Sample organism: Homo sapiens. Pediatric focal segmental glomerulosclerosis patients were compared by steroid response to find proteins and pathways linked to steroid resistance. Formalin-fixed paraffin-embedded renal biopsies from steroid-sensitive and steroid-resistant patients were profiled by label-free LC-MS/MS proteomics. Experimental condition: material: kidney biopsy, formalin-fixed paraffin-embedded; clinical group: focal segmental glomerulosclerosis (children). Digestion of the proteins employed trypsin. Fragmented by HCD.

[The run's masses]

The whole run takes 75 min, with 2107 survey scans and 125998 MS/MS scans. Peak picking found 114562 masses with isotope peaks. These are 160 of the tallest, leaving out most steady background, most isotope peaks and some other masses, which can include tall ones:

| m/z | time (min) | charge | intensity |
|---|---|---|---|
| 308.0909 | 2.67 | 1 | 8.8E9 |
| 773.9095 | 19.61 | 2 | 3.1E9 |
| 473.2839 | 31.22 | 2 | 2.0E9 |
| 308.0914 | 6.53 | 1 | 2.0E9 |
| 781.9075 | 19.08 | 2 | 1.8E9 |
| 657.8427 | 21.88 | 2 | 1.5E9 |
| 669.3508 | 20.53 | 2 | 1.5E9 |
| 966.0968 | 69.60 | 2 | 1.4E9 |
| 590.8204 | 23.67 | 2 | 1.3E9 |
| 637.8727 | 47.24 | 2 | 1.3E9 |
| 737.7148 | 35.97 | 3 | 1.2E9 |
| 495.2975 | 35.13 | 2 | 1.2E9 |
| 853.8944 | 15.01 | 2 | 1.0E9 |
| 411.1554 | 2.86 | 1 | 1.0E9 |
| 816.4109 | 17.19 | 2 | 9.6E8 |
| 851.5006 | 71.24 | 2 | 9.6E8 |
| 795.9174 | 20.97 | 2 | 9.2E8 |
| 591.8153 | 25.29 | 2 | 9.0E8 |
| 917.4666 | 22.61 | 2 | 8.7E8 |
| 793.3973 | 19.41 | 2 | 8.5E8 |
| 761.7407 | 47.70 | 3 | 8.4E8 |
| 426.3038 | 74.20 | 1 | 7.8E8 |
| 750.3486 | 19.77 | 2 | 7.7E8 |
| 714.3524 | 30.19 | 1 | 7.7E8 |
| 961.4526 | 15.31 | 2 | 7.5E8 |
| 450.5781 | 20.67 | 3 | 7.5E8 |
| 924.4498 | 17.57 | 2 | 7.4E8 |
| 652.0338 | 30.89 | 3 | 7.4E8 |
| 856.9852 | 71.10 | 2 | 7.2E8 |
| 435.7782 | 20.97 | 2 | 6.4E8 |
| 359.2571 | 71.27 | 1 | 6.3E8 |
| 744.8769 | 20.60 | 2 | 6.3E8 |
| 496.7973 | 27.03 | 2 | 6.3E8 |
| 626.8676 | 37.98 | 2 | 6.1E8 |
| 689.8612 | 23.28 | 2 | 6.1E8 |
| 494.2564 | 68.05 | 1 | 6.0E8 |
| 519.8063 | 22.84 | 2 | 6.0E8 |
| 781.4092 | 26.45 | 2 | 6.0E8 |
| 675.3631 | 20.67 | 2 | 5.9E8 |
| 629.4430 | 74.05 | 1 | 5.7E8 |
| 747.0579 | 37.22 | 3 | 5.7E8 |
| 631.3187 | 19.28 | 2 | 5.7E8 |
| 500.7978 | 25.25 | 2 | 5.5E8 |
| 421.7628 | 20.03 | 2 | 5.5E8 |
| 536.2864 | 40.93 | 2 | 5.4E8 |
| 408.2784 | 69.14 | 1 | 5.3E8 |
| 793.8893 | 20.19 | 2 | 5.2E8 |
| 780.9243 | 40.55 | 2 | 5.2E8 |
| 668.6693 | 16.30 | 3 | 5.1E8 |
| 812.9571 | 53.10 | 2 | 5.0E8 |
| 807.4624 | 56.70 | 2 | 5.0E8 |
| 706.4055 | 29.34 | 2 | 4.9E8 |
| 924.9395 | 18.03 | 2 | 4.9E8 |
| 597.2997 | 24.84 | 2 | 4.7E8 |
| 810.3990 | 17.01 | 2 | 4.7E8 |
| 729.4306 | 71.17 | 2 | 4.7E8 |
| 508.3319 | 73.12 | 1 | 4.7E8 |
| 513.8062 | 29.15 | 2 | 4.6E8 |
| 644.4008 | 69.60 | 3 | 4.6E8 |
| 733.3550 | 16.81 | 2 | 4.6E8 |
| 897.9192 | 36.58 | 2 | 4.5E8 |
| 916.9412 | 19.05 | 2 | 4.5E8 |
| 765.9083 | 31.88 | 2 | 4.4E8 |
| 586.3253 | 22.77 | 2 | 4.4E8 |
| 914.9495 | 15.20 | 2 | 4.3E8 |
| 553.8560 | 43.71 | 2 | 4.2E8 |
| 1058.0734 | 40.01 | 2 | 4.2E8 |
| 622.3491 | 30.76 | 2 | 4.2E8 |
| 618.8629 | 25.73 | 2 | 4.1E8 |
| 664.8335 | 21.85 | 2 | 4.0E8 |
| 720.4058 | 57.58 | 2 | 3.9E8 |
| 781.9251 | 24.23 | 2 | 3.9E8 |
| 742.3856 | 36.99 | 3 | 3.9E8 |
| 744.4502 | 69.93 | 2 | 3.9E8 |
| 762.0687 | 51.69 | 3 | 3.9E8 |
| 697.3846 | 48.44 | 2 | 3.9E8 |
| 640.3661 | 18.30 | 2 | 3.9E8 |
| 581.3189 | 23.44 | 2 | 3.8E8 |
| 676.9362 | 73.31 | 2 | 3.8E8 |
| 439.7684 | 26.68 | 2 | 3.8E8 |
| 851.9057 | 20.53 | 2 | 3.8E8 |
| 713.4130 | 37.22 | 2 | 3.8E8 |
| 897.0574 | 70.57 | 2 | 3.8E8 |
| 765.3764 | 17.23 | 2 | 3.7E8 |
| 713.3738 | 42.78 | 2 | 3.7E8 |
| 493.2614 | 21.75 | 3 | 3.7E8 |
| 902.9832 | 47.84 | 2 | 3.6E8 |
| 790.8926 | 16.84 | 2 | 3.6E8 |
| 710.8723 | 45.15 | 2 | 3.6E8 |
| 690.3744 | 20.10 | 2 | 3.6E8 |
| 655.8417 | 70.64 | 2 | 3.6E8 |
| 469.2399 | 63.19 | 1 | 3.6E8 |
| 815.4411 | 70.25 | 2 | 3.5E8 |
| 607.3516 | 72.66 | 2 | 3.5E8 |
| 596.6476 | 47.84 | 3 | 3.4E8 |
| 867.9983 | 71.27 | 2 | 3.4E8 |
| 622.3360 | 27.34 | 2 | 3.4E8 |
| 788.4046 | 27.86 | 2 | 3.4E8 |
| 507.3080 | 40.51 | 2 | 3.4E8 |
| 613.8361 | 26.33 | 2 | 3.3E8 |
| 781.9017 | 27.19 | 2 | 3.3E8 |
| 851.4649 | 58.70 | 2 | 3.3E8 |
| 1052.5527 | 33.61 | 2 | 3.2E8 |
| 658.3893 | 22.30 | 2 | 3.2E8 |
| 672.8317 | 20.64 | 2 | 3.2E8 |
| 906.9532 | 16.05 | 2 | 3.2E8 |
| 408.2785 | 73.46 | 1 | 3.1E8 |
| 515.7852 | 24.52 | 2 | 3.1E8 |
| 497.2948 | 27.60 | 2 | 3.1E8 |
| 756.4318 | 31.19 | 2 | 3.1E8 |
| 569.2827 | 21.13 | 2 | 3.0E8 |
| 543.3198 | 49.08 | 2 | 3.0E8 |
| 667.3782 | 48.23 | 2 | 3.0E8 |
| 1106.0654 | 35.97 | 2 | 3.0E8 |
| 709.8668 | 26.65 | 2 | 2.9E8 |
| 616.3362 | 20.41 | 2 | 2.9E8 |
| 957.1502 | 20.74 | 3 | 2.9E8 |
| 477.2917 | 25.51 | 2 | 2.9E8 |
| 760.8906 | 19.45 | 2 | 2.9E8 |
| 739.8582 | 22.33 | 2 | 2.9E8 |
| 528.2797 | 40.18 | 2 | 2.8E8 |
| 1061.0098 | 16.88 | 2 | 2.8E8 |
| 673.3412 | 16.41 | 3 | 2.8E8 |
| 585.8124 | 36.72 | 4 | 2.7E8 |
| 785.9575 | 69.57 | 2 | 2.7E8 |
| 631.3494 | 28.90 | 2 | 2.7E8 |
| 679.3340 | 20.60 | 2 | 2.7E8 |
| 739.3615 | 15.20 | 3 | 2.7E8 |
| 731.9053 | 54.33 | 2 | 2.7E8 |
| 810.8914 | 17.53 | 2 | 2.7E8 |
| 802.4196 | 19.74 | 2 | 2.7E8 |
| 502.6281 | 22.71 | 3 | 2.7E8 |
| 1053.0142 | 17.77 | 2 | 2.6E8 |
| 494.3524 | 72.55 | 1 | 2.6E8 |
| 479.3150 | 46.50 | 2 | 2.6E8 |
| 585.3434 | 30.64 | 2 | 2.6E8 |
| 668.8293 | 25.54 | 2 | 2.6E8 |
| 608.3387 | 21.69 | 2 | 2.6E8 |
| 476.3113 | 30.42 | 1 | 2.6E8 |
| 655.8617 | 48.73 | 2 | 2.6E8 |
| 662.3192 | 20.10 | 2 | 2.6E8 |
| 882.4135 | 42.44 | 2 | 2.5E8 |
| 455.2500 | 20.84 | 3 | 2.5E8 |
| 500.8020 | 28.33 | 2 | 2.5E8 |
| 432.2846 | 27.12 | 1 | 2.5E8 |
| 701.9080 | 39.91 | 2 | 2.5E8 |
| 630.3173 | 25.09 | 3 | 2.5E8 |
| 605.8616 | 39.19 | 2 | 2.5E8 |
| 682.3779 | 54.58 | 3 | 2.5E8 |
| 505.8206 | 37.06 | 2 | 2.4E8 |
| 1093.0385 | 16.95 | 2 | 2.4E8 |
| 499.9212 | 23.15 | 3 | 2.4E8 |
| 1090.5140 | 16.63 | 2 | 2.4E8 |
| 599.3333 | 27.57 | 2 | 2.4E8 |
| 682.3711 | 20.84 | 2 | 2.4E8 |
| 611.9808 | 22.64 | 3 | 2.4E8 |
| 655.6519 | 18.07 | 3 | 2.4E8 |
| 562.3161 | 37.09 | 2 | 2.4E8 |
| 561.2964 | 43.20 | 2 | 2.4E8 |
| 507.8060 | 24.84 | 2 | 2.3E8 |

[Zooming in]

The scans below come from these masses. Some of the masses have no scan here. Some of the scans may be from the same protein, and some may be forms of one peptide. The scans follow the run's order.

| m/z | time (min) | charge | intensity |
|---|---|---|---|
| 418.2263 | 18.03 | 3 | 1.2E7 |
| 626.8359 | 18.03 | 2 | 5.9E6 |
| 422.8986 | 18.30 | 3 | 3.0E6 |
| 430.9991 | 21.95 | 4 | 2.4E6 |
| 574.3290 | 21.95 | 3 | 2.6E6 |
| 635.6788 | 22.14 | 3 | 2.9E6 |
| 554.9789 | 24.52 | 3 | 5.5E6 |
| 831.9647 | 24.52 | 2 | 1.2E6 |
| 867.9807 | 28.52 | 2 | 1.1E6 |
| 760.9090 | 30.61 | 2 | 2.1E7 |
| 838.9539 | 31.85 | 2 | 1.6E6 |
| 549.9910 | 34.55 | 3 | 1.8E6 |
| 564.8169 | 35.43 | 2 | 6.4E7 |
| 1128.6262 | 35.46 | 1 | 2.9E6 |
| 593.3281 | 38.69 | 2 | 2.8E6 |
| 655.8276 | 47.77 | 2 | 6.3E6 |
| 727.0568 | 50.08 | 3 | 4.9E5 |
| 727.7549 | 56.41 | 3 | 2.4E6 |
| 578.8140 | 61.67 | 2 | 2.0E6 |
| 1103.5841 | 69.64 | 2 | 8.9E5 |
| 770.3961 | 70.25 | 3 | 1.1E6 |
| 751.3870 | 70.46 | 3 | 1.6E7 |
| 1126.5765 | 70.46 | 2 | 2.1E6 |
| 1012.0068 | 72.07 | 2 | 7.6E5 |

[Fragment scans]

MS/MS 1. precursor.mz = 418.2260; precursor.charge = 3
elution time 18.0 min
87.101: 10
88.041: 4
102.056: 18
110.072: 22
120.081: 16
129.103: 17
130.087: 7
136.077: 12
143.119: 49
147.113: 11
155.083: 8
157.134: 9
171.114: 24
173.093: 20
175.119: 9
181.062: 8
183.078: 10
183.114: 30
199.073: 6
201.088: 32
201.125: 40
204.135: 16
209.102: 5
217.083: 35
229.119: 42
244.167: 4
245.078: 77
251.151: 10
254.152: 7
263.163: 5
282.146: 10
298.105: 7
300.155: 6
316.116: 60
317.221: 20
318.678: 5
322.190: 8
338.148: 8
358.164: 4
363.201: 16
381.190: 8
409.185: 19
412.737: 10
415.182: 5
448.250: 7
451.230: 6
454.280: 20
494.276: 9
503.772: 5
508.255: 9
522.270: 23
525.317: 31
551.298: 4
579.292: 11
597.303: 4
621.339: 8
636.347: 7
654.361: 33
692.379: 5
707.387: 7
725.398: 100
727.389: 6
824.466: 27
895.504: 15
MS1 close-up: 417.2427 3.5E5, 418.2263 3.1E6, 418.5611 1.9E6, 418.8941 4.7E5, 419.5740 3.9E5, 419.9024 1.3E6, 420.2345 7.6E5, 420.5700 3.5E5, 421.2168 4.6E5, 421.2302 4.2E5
Best match: LDEAVAEAHLGK
Match probability: 99%
Next best: none close
Protein: Adenosylhomocysteinase (AHCY, P23526)
Annotated peaks:
  88.041 immonium D
  102.056 immonium E
  110.072 immonium H
  129.103 y1-H2O
  130.087 y1-NH3
  143.119 int AV-CO
  147.113 y1
  171.114 int AV
  173.093 int EA-CO
  183.078 int EA-H2O
  201.088 int EA
  201.125 a2
  204.135 y2
  209.102 int AH
  217.083 int DE-CO
  229.119 b2
  245.078 int DE
  251.151 int HL
  263.163 y5²⁺
  282.146 int EAV-H2O
  298.105 int DEA-H2O
  300.155 int EAV
  316.116 int DEA
  317.221 y3
  318.678 y6-H2O²⁺
  322.190 int AHL
  338.148 int EAH
  358.164 b3
  363.201 y7²⁺
  409.185 int AEAH
  412.737 y8²⁺
  415.182 int DEAV
  451.230 int EAHL
  454.280 y4
  503.772 y10-H2O²⁺
  525.317 y5
  636.347 y6-H2O
  654.361 y6
  707.387 y7-H2O
  725.398 y7
  824.466 y8
  895.504 y9

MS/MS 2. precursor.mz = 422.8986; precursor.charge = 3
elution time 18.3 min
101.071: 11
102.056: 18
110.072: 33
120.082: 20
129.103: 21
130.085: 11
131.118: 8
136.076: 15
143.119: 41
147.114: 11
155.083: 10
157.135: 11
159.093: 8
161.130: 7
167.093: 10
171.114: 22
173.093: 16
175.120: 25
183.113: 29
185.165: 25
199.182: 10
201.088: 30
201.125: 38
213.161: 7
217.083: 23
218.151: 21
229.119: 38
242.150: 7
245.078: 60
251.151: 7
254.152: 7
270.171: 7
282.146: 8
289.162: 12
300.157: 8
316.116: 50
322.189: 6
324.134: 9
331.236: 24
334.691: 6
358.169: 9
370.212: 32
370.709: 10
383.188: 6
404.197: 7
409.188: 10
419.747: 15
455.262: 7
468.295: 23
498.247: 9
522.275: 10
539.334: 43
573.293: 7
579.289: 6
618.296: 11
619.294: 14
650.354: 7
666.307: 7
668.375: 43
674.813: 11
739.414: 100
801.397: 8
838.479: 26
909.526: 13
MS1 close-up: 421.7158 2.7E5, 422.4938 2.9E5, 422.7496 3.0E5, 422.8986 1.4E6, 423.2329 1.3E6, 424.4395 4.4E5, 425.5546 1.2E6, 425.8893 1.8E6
Best match: no peptide assigned

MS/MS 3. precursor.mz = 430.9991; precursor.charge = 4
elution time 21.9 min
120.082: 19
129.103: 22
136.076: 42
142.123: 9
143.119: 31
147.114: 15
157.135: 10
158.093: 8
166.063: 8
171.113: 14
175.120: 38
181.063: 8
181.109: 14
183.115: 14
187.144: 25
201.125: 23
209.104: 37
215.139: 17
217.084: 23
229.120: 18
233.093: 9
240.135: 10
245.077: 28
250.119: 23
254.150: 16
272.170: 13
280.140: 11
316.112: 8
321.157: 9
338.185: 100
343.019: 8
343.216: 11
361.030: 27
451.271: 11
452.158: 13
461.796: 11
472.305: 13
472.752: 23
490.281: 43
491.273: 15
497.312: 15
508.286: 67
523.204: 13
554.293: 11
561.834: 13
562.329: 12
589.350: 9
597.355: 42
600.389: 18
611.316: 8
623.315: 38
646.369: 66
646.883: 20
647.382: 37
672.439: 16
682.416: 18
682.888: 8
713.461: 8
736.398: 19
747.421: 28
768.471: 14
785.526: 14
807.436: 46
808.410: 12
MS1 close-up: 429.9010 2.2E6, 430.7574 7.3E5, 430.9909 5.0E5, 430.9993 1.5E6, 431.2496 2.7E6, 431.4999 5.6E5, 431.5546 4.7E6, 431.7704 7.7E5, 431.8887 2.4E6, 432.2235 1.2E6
Compared with scan 1, the neutral mass is about 468.31 Da heavier. Shared peaks include that scan's b2 and y1. Shifted by that mass, divided by the ion's charge: scan 1's y2 to 672.439 (y6 here), y3 to 785.526 (y7 here), y5²⁺ to 497.312 (y9²⁺ here), y7²⁺ to 597.355 (y11²⁺ here), y8²⁺ to 646.883 (y12²⁺ here).
Best match: LDEAVAEAHLGK(me)LNVK
Match probability: 80%
Next best: none close
Protein: Adenosylhomocysteinase (AHCY, P23526), if the peptide is right
Annotated peaks:
  129.103 y1-H2O
  147.114 y1
  201.125 a2
  229.120 b2
  461.796 y8²⁺
  497.312 y9²⁺
  561.834 y10²⁺
  597.355 y11²⁺
  646.883 y12²⁺
  672.439 y6
  682.416 y13²⁺
  785.526 y7

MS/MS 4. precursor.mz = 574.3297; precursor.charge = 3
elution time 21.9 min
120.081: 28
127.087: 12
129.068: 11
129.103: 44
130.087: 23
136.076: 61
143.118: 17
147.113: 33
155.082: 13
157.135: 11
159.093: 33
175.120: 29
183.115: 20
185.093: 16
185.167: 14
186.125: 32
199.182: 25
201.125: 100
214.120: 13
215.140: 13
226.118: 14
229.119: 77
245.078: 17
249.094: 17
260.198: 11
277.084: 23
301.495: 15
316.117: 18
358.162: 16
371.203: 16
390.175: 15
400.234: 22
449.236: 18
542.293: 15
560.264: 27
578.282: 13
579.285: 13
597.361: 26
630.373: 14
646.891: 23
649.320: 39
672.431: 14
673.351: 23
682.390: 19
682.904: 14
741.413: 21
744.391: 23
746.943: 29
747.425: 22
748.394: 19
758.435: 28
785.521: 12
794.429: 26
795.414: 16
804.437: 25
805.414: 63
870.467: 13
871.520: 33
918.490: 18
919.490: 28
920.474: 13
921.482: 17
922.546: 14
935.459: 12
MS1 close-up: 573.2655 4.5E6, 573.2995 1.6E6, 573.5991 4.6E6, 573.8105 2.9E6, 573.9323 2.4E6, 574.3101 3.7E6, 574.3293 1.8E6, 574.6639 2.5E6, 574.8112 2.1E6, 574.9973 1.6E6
Best match: LDEAVAEAHLGK(me)LNVK
Match probability: 50%
Next best: none close
Protein: Adenosylhomocysteinase (AHCY, P23526), if the peptide is right
Annotated peaks:
  129.103 y1-H2O
  130.087 y1-NH3
  147.113 y1
  201.125 a2
  229.119 b2
  316.117 int DEA
  358.162 b3
  597.361 y11²⁺
  646.891 y12²⁺
  672.431 y6
  785.521 y7
  804.437 y15²⁺

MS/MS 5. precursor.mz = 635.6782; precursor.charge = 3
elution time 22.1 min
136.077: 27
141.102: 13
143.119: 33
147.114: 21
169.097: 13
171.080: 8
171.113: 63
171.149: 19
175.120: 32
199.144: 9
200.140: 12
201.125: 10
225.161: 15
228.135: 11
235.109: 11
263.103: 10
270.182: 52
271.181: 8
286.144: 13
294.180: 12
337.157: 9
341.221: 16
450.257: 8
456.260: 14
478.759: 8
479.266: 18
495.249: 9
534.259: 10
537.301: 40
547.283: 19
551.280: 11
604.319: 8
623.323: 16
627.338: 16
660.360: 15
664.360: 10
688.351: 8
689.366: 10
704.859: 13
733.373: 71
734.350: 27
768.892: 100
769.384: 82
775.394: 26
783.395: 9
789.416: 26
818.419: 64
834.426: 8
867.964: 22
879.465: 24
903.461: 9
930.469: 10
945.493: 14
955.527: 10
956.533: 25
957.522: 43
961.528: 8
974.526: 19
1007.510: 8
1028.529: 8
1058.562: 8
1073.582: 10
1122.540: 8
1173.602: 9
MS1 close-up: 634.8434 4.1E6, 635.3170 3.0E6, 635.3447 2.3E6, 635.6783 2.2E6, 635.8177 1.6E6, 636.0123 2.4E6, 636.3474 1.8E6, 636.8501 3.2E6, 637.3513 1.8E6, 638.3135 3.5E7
Best match: VAVVAGYGDVGKGC(pam)AQALR
Match probability: 70%
Next best: none close
Protein: Adenosylhomocysteinase (AHCY, P23526), if the peptide is right
Annotated peaks:
  136.077 immonium Y
  143.119 a2
  171.113 b2
  171.149 int VV-CO
  175.120 y1
  199.144 int VV
  228.135 int VAG
  270.182 b3
  271.181 y2-NH3
  341.221 int AVVA
  537.301 y10²⁺
  623.323 y12²⁺
  660.360 b7
  704.859 y13²⁺
  733.373 y14²⁺
  768.892 y15²⁺
  789.416 y7
  818.419 y16²⁺
  867.964 y17²⁺
  903.461 y18²⁺
  974.526 y9
  1073.582 y10

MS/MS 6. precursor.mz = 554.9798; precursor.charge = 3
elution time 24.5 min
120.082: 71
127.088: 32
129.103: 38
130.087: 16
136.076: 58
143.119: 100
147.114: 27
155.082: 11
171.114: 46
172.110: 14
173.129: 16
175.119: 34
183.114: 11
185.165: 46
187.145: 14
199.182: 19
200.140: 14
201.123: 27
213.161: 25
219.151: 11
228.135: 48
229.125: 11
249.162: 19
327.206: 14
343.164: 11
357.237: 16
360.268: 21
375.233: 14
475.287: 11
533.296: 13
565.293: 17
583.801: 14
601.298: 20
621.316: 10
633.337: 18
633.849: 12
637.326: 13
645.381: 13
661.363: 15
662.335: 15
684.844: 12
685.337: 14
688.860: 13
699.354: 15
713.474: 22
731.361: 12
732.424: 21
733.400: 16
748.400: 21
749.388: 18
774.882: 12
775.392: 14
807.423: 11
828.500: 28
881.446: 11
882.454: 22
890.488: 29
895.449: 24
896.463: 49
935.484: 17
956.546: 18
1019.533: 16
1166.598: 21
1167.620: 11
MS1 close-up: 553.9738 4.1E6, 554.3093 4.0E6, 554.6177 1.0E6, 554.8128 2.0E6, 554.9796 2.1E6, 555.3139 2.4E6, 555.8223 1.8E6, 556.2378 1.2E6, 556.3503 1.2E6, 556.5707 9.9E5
Best match: no confident match

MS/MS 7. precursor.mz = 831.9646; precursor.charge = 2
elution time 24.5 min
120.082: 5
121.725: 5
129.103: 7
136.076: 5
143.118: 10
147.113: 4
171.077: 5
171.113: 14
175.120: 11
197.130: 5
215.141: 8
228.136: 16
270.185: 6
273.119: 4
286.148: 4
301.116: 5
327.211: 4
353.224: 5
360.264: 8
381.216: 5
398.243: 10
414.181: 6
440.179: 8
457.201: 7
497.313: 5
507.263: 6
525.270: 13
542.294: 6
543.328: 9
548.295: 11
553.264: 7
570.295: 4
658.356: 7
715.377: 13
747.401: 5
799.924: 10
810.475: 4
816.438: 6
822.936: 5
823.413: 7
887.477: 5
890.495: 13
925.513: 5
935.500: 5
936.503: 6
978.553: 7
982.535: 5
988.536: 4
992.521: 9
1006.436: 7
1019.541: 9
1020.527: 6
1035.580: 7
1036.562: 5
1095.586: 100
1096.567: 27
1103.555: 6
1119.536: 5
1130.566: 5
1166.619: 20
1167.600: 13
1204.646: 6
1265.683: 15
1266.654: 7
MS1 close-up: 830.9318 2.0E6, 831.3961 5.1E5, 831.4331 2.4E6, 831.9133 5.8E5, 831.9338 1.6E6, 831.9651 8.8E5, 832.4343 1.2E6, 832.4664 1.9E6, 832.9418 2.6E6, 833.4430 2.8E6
Best match: AVVQVFEGTSGIDAK(me)K
Match probability: 85%
Next best: none close
Protein: V-type proton ATPase subunit B, brain isoform (ATP6V1B2, P21281)
Annotated peaks:
  120.082 immonium F
  129.103 y1-H2O
  143.118 a2
  147.113 y1
  171.113 b2
  270.185 b3
  360.264 y3
  381.216 b4-NH3
  398.243 b4
  497.313 b5
  816.438 y8-NH3
  890.495 y9
  1019.541 y10
  1166.619 y11
  1265.683 y12

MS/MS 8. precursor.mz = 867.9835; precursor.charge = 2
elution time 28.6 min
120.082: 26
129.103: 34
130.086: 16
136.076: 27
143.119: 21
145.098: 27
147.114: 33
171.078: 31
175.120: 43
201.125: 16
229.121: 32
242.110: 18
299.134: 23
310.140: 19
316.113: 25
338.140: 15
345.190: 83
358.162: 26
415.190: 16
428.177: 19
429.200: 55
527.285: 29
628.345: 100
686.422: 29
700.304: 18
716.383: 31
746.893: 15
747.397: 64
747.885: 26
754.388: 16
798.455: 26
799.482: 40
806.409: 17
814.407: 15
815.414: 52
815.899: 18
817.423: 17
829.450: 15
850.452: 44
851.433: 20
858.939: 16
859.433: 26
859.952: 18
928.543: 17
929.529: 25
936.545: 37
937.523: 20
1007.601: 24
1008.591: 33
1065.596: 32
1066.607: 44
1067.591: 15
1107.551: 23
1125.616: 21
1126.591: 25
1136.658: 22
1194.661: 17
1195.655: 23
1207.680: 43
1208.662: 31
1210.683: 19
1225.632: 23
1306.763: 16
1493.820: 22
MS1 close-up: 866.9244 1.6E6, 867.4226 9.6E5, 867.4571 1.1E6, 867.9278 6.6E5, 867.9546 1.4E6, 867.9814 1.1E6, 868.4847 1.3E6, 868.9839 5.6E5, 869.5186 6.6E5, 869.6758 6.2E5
Against scan 1, this peptide measures about 482.30 Da heavier. The peaks in common include scan 1's b2, b3 and y1. Shifted by that mass: scan 1's y2 to 686.422 (y6 here), y5 to 1007.601 (y9 here), y6 to 1136.658 (y10 here), y7 to 1207.680 (y11 here), y8 to 1306.763 (y12 here).
Best match: LDEAVAEAHLGK(fo)LNVK
Match probability: 65%
Next best: none close
Protein: Adenosylhomocysteinase (AHCY, P23526), if the peptide is right
Annotated peaks:
  129.103 y1-H2O
  130.086 y1-NH3
  147.114 y1
  201.125 a2
  229.121 b2
  358.162 b3
  429.200 b4
  686.422 y6
  936.545 y8
  1007.601 y9
  1136.658 y10
  1207.680 y11
  1306.763 y12

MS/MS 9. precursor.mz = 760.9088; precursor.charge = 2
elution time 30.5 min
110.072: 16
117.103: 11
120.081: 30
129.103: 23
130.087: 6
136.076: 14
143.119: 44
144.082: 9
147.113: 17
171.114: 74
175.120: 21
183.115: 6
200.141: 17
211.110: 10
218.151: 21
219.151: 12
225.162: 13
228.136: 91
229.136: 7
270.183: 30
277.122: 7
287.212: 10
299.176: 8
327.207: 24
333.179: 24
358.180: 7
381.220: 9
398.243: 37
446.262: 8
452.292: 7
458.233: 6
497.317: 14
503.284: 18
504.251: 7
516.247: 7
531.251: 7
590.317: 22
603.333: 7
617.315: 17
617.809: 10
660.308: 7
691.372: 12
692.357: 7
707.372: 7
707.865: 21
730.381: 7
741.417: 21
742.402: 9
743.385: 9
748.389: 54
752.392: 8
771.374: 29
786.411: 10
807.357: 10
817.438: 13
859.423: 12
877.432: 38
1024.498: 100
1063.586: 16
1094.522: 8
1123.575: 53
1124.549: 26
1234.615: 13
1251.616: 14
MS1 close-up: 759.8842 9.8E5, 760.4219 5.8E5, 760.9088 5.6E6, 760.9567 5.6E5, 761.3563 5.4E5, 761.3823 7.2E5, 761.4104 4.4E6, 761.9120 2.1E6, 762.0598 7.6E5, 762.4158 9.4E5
Against scan 7, this peptide measures about 142.11 Da lighter. The peaks in common include that scan's b2, b3, b4, b5 and y1. Moved by the same mass: that scan's y3 to 218.151 (y2 here), y9 to 748.389 (y8 here), y10 to 877.432 (y9 here), y11 to 1024.498 (y10 here), y12 to 1123.575 (y11 here).
Best match: AVVQVFEGTSGIDAK
Match probability: 99%
Next best: none close
Protein: V-type proton ATPase subunit B, brain isoform (ATP6V1B2, P21281)
Annotated peaks:
  120.081 immonium F
  129.103 y1-H2O
  130.087 y1-NH3
  143.119 a2
  147.113 y1
  171.114 b2
  200.141 y2-H2O
  218.151 y2
  228.136 int VQ
  270.183 b3
  277.122 int FE
  327.207 int VVQ
  333.179 y3
  381.220 b4-NH3
  398.243 b4
  446.262 y4
  497.317 b5
  503.284 y5
  504.251 y10-NH3²⁺
  590.317 y6
  617.315 y12-H2O²⁺
  617.809 y12-NH3²⁺
  691.372 y7
  730.381 y8-H2O
  748.389 y8
  752.392 parent-NH3²⁺
  859.423 y9-H2O
  877.432 y9
  1024.498 y10
  1123.575 y11
  1234.615 y12-NH3
  1251.616 y12

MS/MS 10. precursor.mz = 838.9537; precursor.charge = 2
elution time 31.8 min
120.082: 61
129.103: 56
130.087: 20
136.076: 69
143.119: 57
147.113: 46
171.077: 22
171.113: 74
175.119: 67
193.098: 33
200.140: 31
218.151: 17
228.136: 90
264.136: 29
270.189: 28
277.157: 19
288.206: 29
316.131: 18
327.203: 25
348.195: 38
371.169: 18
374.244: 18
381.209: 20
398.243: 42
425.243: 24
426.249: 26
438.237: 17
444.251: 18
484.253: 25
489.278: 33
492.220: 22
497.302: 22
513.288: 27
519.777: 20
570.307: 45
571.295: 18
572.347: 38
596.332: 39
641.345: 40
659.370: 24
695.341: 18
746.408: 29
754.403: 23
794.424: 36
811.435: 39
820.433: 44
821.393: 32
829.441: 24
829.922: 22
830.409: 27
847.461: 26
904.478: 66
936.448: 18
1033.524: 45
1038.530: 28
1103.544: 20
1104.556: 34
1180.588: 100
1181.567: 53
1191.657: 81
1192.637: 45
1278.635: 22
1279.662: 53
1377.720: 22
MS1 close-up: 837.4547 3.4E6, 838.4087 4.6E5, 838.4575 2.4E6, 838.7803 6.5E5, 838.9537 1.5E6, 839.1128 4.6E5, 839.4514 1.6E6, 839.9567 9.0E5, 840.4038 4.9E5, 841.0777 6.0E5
Compared with scan 7, the neutral mass is about 13.98 Da heavier. Shared peaks include that scan's b2, b4 and y1. Shifted by that mass: that scan's y3 to 374.244, y9 to 904.478, y10 to 1033.524, y11 to 1180.588, y12 to 1279.662.
Best match: AVVQVFEGTSGIDAK(fo)K
Match probability: 90%
Next best: none close
Protein: V-type proton ATPase subunit B, brain isoform (ATP6V1B2, P21281)
Annotated peaks:
  120.082 immonium F
  129.103 y1-H2O
  130.087 y1-NH3
  143.119 a2
  147.113 y1
  171.113 b2
  327.203 int VVQ
  374.244 y3
  381.209 b4-NH3
  398.243 b4
  659.370 y6
  746.408 y7
  794.424 y15-H2O²⁺
  829.441 y8-H2O
  847.461 y8
  904.478 y9
  1033.524 y10
  1180.588 y11
  1279.662 y12

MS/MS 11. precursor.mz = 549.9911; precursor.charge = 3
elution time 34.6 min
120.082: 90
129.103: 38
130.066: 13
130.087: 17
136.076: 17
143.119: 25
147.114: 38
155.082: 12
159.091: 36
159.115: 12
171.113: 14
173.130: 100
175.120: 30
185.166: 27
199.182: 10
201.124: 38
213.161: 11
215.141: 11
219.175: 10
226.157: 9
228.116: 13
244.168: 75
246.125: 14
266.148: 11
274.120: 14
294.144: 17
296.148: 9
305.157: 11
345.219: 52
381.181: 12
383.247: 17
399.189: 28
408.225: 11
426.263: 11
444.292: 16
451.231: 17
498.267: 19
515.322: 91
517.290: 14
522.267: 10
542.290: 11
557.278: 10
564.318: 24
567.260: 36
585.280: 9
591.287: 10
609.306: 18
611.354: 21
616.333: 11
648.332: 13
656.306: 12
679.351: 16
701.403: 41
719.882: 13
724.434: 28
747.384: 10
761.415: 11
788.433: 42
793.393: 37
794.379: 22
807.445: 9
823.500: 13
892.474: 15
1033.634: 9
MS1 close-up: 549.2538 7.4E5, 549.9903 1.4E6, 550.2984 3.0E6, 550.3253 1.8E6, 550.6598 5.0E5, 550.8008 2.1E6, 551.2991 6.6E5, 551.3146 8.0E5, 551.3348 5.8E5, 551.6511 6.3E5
Best match: TVSGVNGPLVILDHVK
Match probability: 99%
Next best: none close
Protein: V-type proton ATPase subunit B, brain isoform (ATP6V1B2, P21281)
Annotated peaks:
  129.103 y1-H2O
  130.087 y1-NH3
  147.114 y1
  173.130 a2
  201.124 b2
  383.247 y3
  498.267 y4
  611.354 y5
  724.434 y6
  807.445 b9-H2O
  823.500 y7
  1033.634 y9

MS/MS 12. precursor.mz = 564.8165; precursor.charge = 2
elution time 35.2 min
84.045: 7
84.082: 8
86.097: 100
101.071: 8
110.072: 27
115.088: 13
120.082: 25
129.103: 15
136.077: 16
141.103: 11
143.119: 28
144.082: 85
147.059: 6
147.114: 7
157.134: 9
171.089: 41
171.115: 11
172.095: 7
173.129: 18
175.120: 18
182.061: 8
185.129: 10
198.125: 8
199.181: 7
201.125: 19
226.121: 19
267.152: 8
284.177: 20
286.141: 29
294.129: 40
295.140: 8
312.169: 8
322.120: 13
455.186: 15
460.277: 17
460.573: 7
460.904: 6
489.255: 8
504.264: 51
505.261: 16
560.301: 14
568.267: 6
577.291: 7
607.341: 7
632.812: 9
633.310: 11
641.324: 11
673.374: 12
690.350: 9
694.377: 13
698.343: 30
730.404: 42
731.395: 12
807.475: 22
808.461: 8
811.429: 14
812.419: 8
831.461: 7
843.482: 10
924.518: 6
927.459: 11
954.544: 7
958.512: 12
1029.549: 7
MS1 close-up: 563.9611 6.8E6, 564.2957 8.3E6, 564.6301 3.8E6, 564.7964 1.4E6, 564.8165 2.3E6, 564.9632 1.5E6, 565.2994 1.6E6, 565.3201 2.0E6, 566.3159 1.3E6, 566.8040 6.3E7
Best match: VADIGLAAWGR
Match probability: 99%
Next best: none close
Protein: Adenosylhomocysteinase (AHCY, P23526)
Annotated peaks:
  86.097 immonium L/I
  143.119 a2
  171.115 b2
  175.120 y1
  286.141 b3
  489.255 y4
  560.301 y5
  673.374 y6
  730.404 y7
  843.482 y8
  958.512 y9
  1029.549 y10

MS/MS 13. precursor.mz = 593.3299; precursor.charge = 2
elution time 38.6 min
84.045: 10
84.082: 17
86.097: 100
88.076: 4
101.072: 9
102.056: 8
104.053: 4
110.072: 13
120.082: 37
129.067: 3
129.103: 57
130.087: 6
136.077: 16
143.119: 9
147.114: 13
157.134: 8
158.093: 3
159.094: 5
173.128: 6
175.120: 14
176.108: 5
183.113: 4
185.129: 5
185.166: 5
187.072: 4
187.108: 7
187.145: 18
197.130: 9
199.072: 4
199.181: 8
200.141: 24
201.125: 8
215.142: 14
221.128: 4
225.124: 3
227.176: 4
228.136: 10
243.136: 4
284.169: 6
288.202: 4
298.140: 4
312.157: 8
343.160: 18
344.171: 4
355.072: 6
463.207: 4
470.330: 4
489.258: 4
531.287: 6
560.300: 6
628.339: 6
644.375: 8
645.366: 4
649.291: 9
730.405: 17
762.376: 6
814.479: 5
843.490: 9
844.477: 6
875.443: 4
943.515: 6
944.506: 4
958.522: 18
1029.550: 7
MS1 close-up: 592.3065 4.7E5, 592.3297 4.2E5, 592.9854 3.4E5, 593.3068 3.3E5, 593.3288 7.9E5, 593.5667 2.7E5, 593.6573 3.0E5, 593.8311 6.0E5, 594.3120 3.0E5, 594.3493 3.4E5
Compared with scan 12, the neutral mass is about 57.03 Da heavier. Recurring here: that scan's y1, y4, y5, y7, y8, y9 and y10. Moved by the same mass: scan 12's b2 to 228.136, b3 to 343.160.
Best match: (cam)-VADIGLAAWGR
Match probability: 85%
Next best: none close
Protein: Adenosylhomocysteinase (AHCY, P23526)
Annotated peaks:
  86.097 immonium L/I
  129.103 a1
  157.134 int LA-CO
  158.093 y1-NH3
  159.094 immonium W
  175.120 y1
  185.129 int LA
  187.072 int AD
  200.141 a2
  228.136 b2
  343.160 b3
  489.258 y4
  560.300 y5
  730.405 y7
  843.490 y8
  958.522 y9
  1029.550 y10

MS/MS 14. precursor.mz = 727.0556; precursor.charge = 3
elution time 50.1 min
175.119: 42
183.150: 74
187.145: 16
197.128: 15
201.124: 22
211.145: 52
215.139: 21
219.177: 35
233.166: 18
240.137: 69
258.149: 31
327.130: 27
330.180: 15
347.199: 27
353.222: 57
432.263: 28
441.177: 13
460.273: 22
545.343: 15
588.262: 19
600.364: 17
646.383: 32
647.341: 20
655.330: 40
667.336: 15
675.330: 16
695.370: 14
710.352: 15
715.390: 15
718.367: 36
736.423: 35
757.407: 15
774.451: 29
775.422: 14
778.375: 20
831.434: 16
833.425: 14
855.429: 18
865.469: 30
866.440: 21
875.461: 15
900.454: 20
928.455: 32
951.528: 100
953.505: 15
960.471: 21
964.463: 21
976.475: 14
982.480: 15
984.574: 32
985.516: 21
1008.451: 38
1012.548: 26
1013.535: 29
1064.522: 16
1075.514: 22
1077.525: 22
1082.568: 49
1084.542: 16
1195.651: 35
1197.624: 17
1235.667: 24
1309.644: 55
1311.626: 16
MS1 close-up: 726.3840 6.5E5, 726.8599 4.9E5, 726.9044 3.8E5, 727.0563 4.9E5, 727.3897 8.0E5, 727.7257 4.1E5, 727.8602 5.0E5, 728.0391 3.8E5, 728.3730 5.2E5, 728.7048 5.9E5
Best match: IPIFSAAGLPHN(deam)EIAAQIC(cam)R
Match probability: 75%
Next best: none close
Protein: V-type proton ATPase subunit B, brain isoform (ATP6V1B2, P21281) (or a close relative), if the peptide is right
Annotated peaks:
  175.119 y1
  183.150 a2
  211.145 b2
  647.341 y5
  655.330 y11²⁺
  718.367 y6
  866.440 b17²⁺
  928.455 y17²⁺
  976.475 y18-NH3²⁺
  1075.514 y9
  1309.644 y11

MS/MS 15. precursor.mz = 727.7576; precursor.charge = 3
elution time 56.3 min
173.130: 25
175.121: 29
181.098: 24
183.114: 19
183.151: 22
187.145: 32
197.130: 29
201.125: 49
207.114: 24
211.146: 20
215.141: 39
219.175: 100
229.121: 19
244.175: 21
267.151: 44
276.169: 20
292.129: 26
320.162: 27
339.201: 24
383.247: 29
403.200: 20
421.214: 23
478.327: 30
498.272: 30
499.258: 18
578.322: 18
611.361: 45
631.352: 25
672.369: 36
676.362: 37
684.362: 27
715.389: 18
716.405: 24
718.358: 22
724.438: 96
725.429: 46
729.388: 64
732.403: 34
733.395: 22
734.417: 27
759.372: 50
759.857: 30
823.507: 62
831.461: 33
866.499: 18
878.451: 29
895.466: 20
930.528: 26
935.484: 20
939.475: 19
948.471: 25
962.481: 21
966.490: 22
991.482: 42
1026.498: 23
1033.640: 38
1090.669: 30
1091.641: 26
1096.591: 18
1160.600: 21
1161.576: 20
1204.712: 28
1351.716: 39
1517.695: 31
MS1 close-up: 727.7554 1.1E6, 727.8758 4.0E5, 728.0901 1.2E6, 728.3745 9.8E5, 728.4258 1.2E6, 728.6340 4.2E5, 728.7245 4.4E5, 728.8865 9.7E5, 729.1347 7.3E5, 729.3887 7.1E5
Compared with scan 11, this peptide measures about 533.30 Da heavier. Recurring here: that scan's y3, y4, y5, y6, y7 and y9. Shifted by that mass: scan 11's b2 to 734.417 (b6 here).
Best match: LTYK(fo)TVSGVNGPLVILDHVK
Match probability: 75%
Next best: none close
Protein: V-type proton ATPase subunit B, brain isoform (ATP6V1B2, P21281), if the peptide is right
Annotated peaks:
  187.145 a2
  197.130 b2-H2O
  215.141 b2
  383.247 y3
  403.200 int TYK(fo)-H2O
  421.214 int TYK(fo)
  498.272 y4
  611.361 y5
  716.405 b6-H2O
  724.438 y6
  734.417 b6
  823.507 y7
  878.451 b8
  1033.640 y9
  1090.669 y10
  1204.712 y11

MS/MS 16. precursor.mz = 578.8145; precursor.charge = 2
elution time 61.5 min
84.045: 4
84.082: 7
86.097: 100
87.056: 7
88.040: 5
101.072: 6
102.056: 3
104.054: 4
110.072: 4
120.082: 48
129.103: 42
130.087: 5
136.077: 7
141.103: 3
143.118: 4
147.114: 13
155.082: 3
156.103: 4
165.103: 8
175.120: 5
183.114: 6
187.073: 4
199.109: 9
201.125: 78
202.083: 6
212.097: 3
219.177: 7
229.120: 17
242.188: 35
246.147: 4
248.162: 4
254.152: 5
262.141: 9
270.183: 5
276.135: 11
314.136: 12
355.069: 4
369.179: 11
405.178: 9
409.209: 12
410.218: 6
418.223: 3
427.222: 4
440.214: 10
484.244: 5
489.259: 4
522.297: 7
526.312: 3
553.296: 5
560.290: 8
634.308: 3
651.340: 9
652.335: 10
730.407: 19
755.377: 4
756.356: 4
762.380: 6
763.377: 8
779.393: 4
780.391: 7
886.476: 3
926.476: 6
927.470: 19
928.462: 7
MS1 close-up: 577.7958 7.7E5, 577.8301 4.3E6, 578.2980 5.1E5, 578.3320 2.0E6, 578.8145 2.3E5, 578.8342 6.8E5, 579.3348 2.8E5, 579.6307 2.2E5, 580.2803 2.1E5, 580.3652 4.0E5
Compared with scan 12, this peptide measures about 28.00 Da heavier. Recurring here: that scan's y1, y4 and y7. Shifted by that mass: that scan's b2 to 199.109, b3 to 314.136.
Best match: (fo)-VADIGLAAWGR
Match probability: 70%
Next best: none close
Protein: Adenosylhomocysteinase (AHCY, P23526), if the peptide is right
Annotated peaks:
  86.097 immonium L/I
  88.040 immonium D
  175.120 y1
  199.109 b2
  314.136 b3
  409.209 b4-H2O
  418.223 y3
  427.222 b4
  484.244 b5
  489.259 y4
  730.407 y7

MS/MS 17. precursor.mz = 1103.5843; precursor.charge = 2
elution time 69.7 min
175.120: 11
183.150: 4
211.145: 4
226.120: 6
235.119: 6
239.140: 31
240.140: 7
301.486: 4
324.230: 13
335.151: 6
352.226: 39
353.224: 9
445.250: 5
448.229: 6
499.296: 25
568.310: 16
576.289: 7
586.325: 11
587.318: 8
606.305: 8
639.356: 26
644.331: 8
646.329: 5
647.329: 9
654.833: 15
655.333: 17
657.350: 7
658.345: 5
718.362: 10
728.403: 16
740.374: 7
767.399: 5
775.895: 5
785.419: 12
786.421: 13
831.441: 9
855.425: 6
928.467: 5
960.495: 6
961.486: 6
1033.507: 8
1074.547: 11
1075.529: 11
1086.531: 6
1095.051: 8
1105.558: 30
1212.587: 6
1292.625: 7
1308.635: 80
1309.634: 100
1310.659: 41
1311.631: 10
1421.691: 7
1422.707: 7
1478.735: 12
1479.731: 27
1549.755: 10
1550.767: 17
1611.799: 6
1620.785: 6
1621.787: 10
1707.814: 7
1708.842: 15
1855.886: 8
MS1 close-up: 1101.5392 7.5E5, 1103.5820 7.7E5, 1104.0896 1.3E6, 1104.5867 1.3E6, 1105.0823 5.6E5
Best match: (fo)-IPIFSAAGLPHNEIAAQIC(cam)R
Match probability: 90%
Next best: none close
Protein: V-type proton ATPase subunit B, brain isoform (ATP6V1B2, P21281) (or a close relative)
Annotated peaks:
  175.120 y1
  211.145 a2
  235.119 int PH
  239.140 b2
  324.230 a3
  335.151 y2
  352.226 b3
  448.229 y3
  499.296 b4
  568.310 b5-H2O
  576.289 y4
  586.325 b5
  587.318 int PIFSAA
  606.305 y10²⁺
  639.356 b6-H2O
  647.329 y5
  654.833 y11²⁺
  655.333 y11²⁺ isotope
  657.350 b6
  718.362 y6
  728.403 b7
  767.399 b8-H2O
  785.419 b8
  831.441 y7
  960.495 y8
  1074.547 y9
  1095.051 parent-NH3²⁺
  1308.635 y11
  1309.634 y11 isotope
  1478.735 y13

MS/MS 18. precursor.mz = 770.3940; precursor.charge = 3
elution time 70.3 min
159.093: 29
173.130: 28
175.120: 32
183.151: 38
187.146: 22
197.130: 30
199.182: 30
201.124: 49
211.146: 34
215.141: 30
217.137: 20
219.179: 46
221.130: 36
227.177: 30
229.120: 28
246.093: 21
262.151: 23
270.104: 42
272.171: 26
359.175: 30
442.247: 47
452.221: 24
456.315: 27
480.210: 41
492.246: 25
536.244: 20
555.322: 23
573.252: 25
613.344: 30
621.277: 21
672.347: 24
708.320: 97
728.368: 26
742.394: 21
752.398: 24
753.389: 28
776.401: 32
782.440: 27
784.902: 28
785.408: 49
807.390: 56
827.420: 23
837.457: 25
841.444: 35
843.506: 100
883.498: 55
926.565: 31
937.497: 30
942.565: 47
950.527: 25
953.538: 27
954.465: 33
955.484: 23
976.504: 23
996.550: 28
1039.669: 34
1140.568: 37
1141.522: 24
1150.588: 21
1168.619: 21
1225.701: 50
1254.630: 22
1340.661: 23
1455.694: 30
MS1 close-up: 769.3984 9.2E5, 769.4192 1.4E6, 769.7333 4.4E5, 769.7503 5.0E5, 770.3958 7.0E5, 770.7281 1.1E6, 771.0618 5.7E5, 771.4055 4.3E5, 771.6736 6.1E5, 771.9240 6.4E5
Best match: DGPLNMILDDGGDLTNLIH(cam)TK
Match probability: 70%
Next best: none close
Protein: Adenosylhomocysteinase (AHCY, P23526), if the peptide is right
Annotated peaks:
  270.104 b3
  359.175 int LNM
  442.247 y3
  480.210 b5-NH3
  555.322 y4
  728.368 y13²⁺
  776.401 y14-NH3²⁺
  782.440 y6
  784.902 y14²⁺
  785.408 y14²⁺ isotope
  841.444 y15²⁺
  883.498 y7
  955.484 y17-NH3²⁺
  1141.522 b11
  1168.619 y10
  1340.661 y12
  1455.694 y13

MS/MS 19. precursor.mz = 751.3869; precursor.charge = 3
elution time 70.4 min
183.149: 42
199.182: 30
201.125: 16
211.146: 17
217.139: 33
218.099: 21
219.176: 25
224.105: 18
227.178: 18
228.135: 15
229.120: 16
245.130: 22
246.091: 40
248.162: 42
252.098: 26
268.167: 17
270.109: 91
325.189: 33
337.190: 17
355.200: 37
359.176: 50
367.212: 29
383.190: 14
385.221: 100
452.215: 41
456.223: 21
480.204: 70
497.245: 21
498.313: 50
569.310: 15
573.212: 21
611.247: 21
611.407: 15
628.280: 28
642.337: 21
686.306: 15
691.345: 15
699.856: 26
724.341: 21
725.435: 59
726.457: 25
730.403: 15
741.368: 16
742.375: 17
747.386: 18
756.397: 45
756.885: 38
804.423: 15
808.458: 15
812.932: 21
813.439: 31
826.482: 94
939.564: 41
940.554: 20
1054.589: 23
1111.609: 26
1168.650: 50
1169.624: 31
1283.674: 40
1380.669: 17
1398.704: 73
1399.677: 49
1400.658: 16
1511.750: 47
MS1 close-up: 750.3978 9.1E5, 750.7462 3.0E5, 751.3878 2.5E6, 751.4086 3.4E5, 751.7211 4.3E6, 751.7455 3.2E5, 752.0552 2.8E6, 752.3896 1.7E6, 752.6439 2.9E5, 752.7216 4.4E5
Best match: DGPLNMILDDGGDLTNLIHTK
Match probability: 99%
Next best: none close
Protein: Adenosylhomocysteinase (AHCY, P23526)
Annotated peaks:
  183.149 int PL-CO
  199.182 int IL-CO
  201.125 int LD-CO
  211.146 int PL
  218.099 int NM-CO
  227.178 int IL
  228.135 int LN
  229.120 int LD
  246.091 int NM
  248.162 y2
  252.098 b3-H2O
  268.167 int GPL
  270.109 b3
  325.189 int PLN
  355.200 a4
  359.176 int LNM
  367.212 y3-H2O
  383.190 b4
  385.221 y3
  480.204 b5-NH3
  497.245 b5
  498.313 y4
  611.247 b6-NH3
  628.280 b6
  642.337 y12²⁺
  691.345 y13-NH3²⁺
  699.856 y13²⁺
  724.341 b7-NH3
  725.435 y6
  741.368 b7
  747.386 y14-H2O²⁺
  756.397 y14²⁺
  804.423 y15-NH3²⁺
  808.458 y7-H2O
  812.932 y15²⁺
  813.439 y15²⁺ isotope
  826.482 y7
  939.564 y8
  1054.589 y9
  1111.609 y10
  1168.650 y11
  1283.674 y12
  1380.669 y13-H2O
  1398.704 y13
  1511.750 y14

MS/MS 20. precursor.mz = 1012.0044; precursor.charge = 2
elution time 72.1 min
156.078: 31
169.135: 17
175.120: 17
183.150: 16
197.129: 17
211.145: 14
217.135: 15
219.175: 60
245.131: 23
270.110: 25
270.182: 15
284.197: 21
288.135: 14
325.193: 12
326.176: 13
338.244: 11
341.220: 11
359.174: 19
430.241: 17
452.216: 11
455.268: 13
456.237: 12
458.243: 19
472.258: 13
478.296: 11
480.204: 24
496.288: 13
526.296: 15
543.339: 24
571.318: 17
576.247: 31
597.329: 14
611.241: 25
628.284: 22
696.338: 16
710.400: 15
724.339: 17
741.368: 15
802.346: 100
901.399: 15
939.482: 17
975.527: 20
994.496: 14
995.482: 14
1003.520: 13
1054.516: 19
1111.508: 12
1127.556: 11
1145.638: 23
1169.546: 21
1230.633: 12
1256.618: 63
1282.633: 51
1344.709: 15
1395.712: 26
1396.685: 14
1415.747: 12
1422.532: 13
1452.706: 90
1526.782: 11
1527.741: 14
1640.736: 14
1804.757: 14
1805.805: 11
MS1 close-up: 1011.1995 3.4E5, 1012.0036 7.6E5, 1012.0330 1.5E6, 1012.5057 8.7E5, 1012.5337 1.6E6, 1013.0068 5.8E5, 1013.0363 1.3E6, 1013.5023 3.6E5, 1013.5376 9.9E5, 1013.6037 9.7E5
Against scan 19, this peptide measures about 229.14 Da lighter. The peaks in common include that scan's b3, b6 and b7. Moved by the same mass: that scan's y3 to 156.078 (y1 here), y6 to 496.288 (y4 here), y7 to 597.329 (y5 here), y12 to 1054.516 (y10 here), y13 to 1169.546 (y11 here).
Best match: DGPLNMILDDGGDLTNLIH
Match probability: 99%
Next best: none close
Protein: Adenosylhomocysteinase (AHCY, P23526)
Annotated peaks:
  156.078 y1
  270.110 b3
  341.220 int NLI
  359.174 int LNM
  472.258 int LNMI
  480.204 b5-NH3
  496.288 y4
  597.329 y5
  611.241 b6-NH3
  628.284 b6
  724.339 b7-NH3
  741.368 b7
  939.482 y9
  1054.516 y10
  1169.546 y11
  1282.633 y12
  1395.712 y13
  1526.782 y14

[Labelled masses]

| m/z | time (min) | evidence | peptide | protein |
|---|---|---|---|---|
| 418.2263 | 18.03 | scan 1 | LDEAVAEAHLGK | AHCY |
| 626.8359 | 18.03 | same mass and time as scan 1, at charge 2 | LDEAVAEAHLGK | AHCY |
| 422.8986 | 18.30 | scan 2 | unassigned | - |
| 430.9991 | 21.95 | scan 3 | LDEAVAEAHLGK(me)LNVK (uncertain) | AHCY, if the peptide is right |
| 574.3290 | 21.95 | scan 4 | LDEAVAEAHLGK(me)LNVK (only a guess) | AHCY, if the peptide is right |
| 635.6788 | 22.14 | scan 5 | VAVVAGYGDVGKGC(pam)AQALR (uncertain) | AHCY, if the peptide is right |
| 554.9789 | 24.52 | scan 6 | unassigned | - |
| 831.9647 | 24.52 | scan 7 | AVVQVFEGTSGIDAK(me)K | ATP6V1B2 |
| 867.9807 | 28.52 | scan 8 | LDEAVAEAHLGK(fo)LNVK (uncertain) | AHCY, if the peptide is right |
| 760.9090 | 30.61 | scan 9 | AVVQVFEGTSGIDAK | ATP6V1B2 |
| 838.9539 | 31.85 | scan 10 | AVVQVFEGTSGIDAK(fo)K | ATP6V1B2 |
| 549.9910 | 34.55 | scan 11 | TVSGVNGPLVILDHVK | ATP6V1B2 |
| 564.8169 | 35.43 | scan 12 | VADIGLAAWGR | AHCY |
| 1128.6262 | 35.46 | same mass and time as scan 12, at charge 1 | VADIGLAAWGR | AHCY |
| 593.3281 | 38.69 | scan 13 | (cam)-VADIGLAAWGR | AHCY |
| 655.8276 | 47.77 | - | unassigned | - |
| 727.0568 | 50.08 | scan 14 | IPIFSAAGLPHN(deam)EIAAQIC(cam)R (uncertain) | ATP6V1B2 (or a close relative), if the peptide is right |
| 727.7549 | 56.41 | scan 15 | LTYK(fo)TVSGVNGPLVILDHVK (uncertain) | ATP6V1B2, if the peptide is right |
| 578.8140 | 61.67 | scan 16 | (fo)-VADIGLAAWGR (uncertain) | AHCY, if the peptide is right |
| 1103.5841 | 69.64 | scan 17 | (fo)-IPIFSAAGLPHNEIAAQIC(cam)R | ATP6V1B2 (or a close relative) |
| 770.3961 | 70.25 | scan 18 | DGPLNMILDDGGDLTNLIH(cam)TK (uncertain) | AHCY, if the peptide is right |
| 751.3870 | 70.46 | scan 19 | DGPLNMILDDGGDLTNLIHTK | AHCY |
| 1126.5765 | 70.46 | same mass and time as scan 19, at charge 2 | DGPLNMILDDGGDLTNLIHTK | AHCY |
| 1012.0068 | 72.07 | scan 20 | DGPLNMILDDGGDLTNLIH | AHCY |

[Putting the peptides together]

- Scans 1, 12, 13, 19 and 20: 4 peptides of Adenosylhomocysteinase (AHCY, P23526). These scans cover residues 9-19, 122-142 and 390-401 of its 432 residues. Scans 3, 4, 5, 8, 16 and 18 may belong here too.
- Scans 7, 9, 10, 11 and 17: 4 peptides of V-type proton ATPase subunit B, brain isoform (ATP6V1B2, P21281). These scans cover residues 49-64, 94-109 and 189-208 of its 511 residues. 1 of the peptides could also come from a close relative. Scans 14 and 15 may belong here too.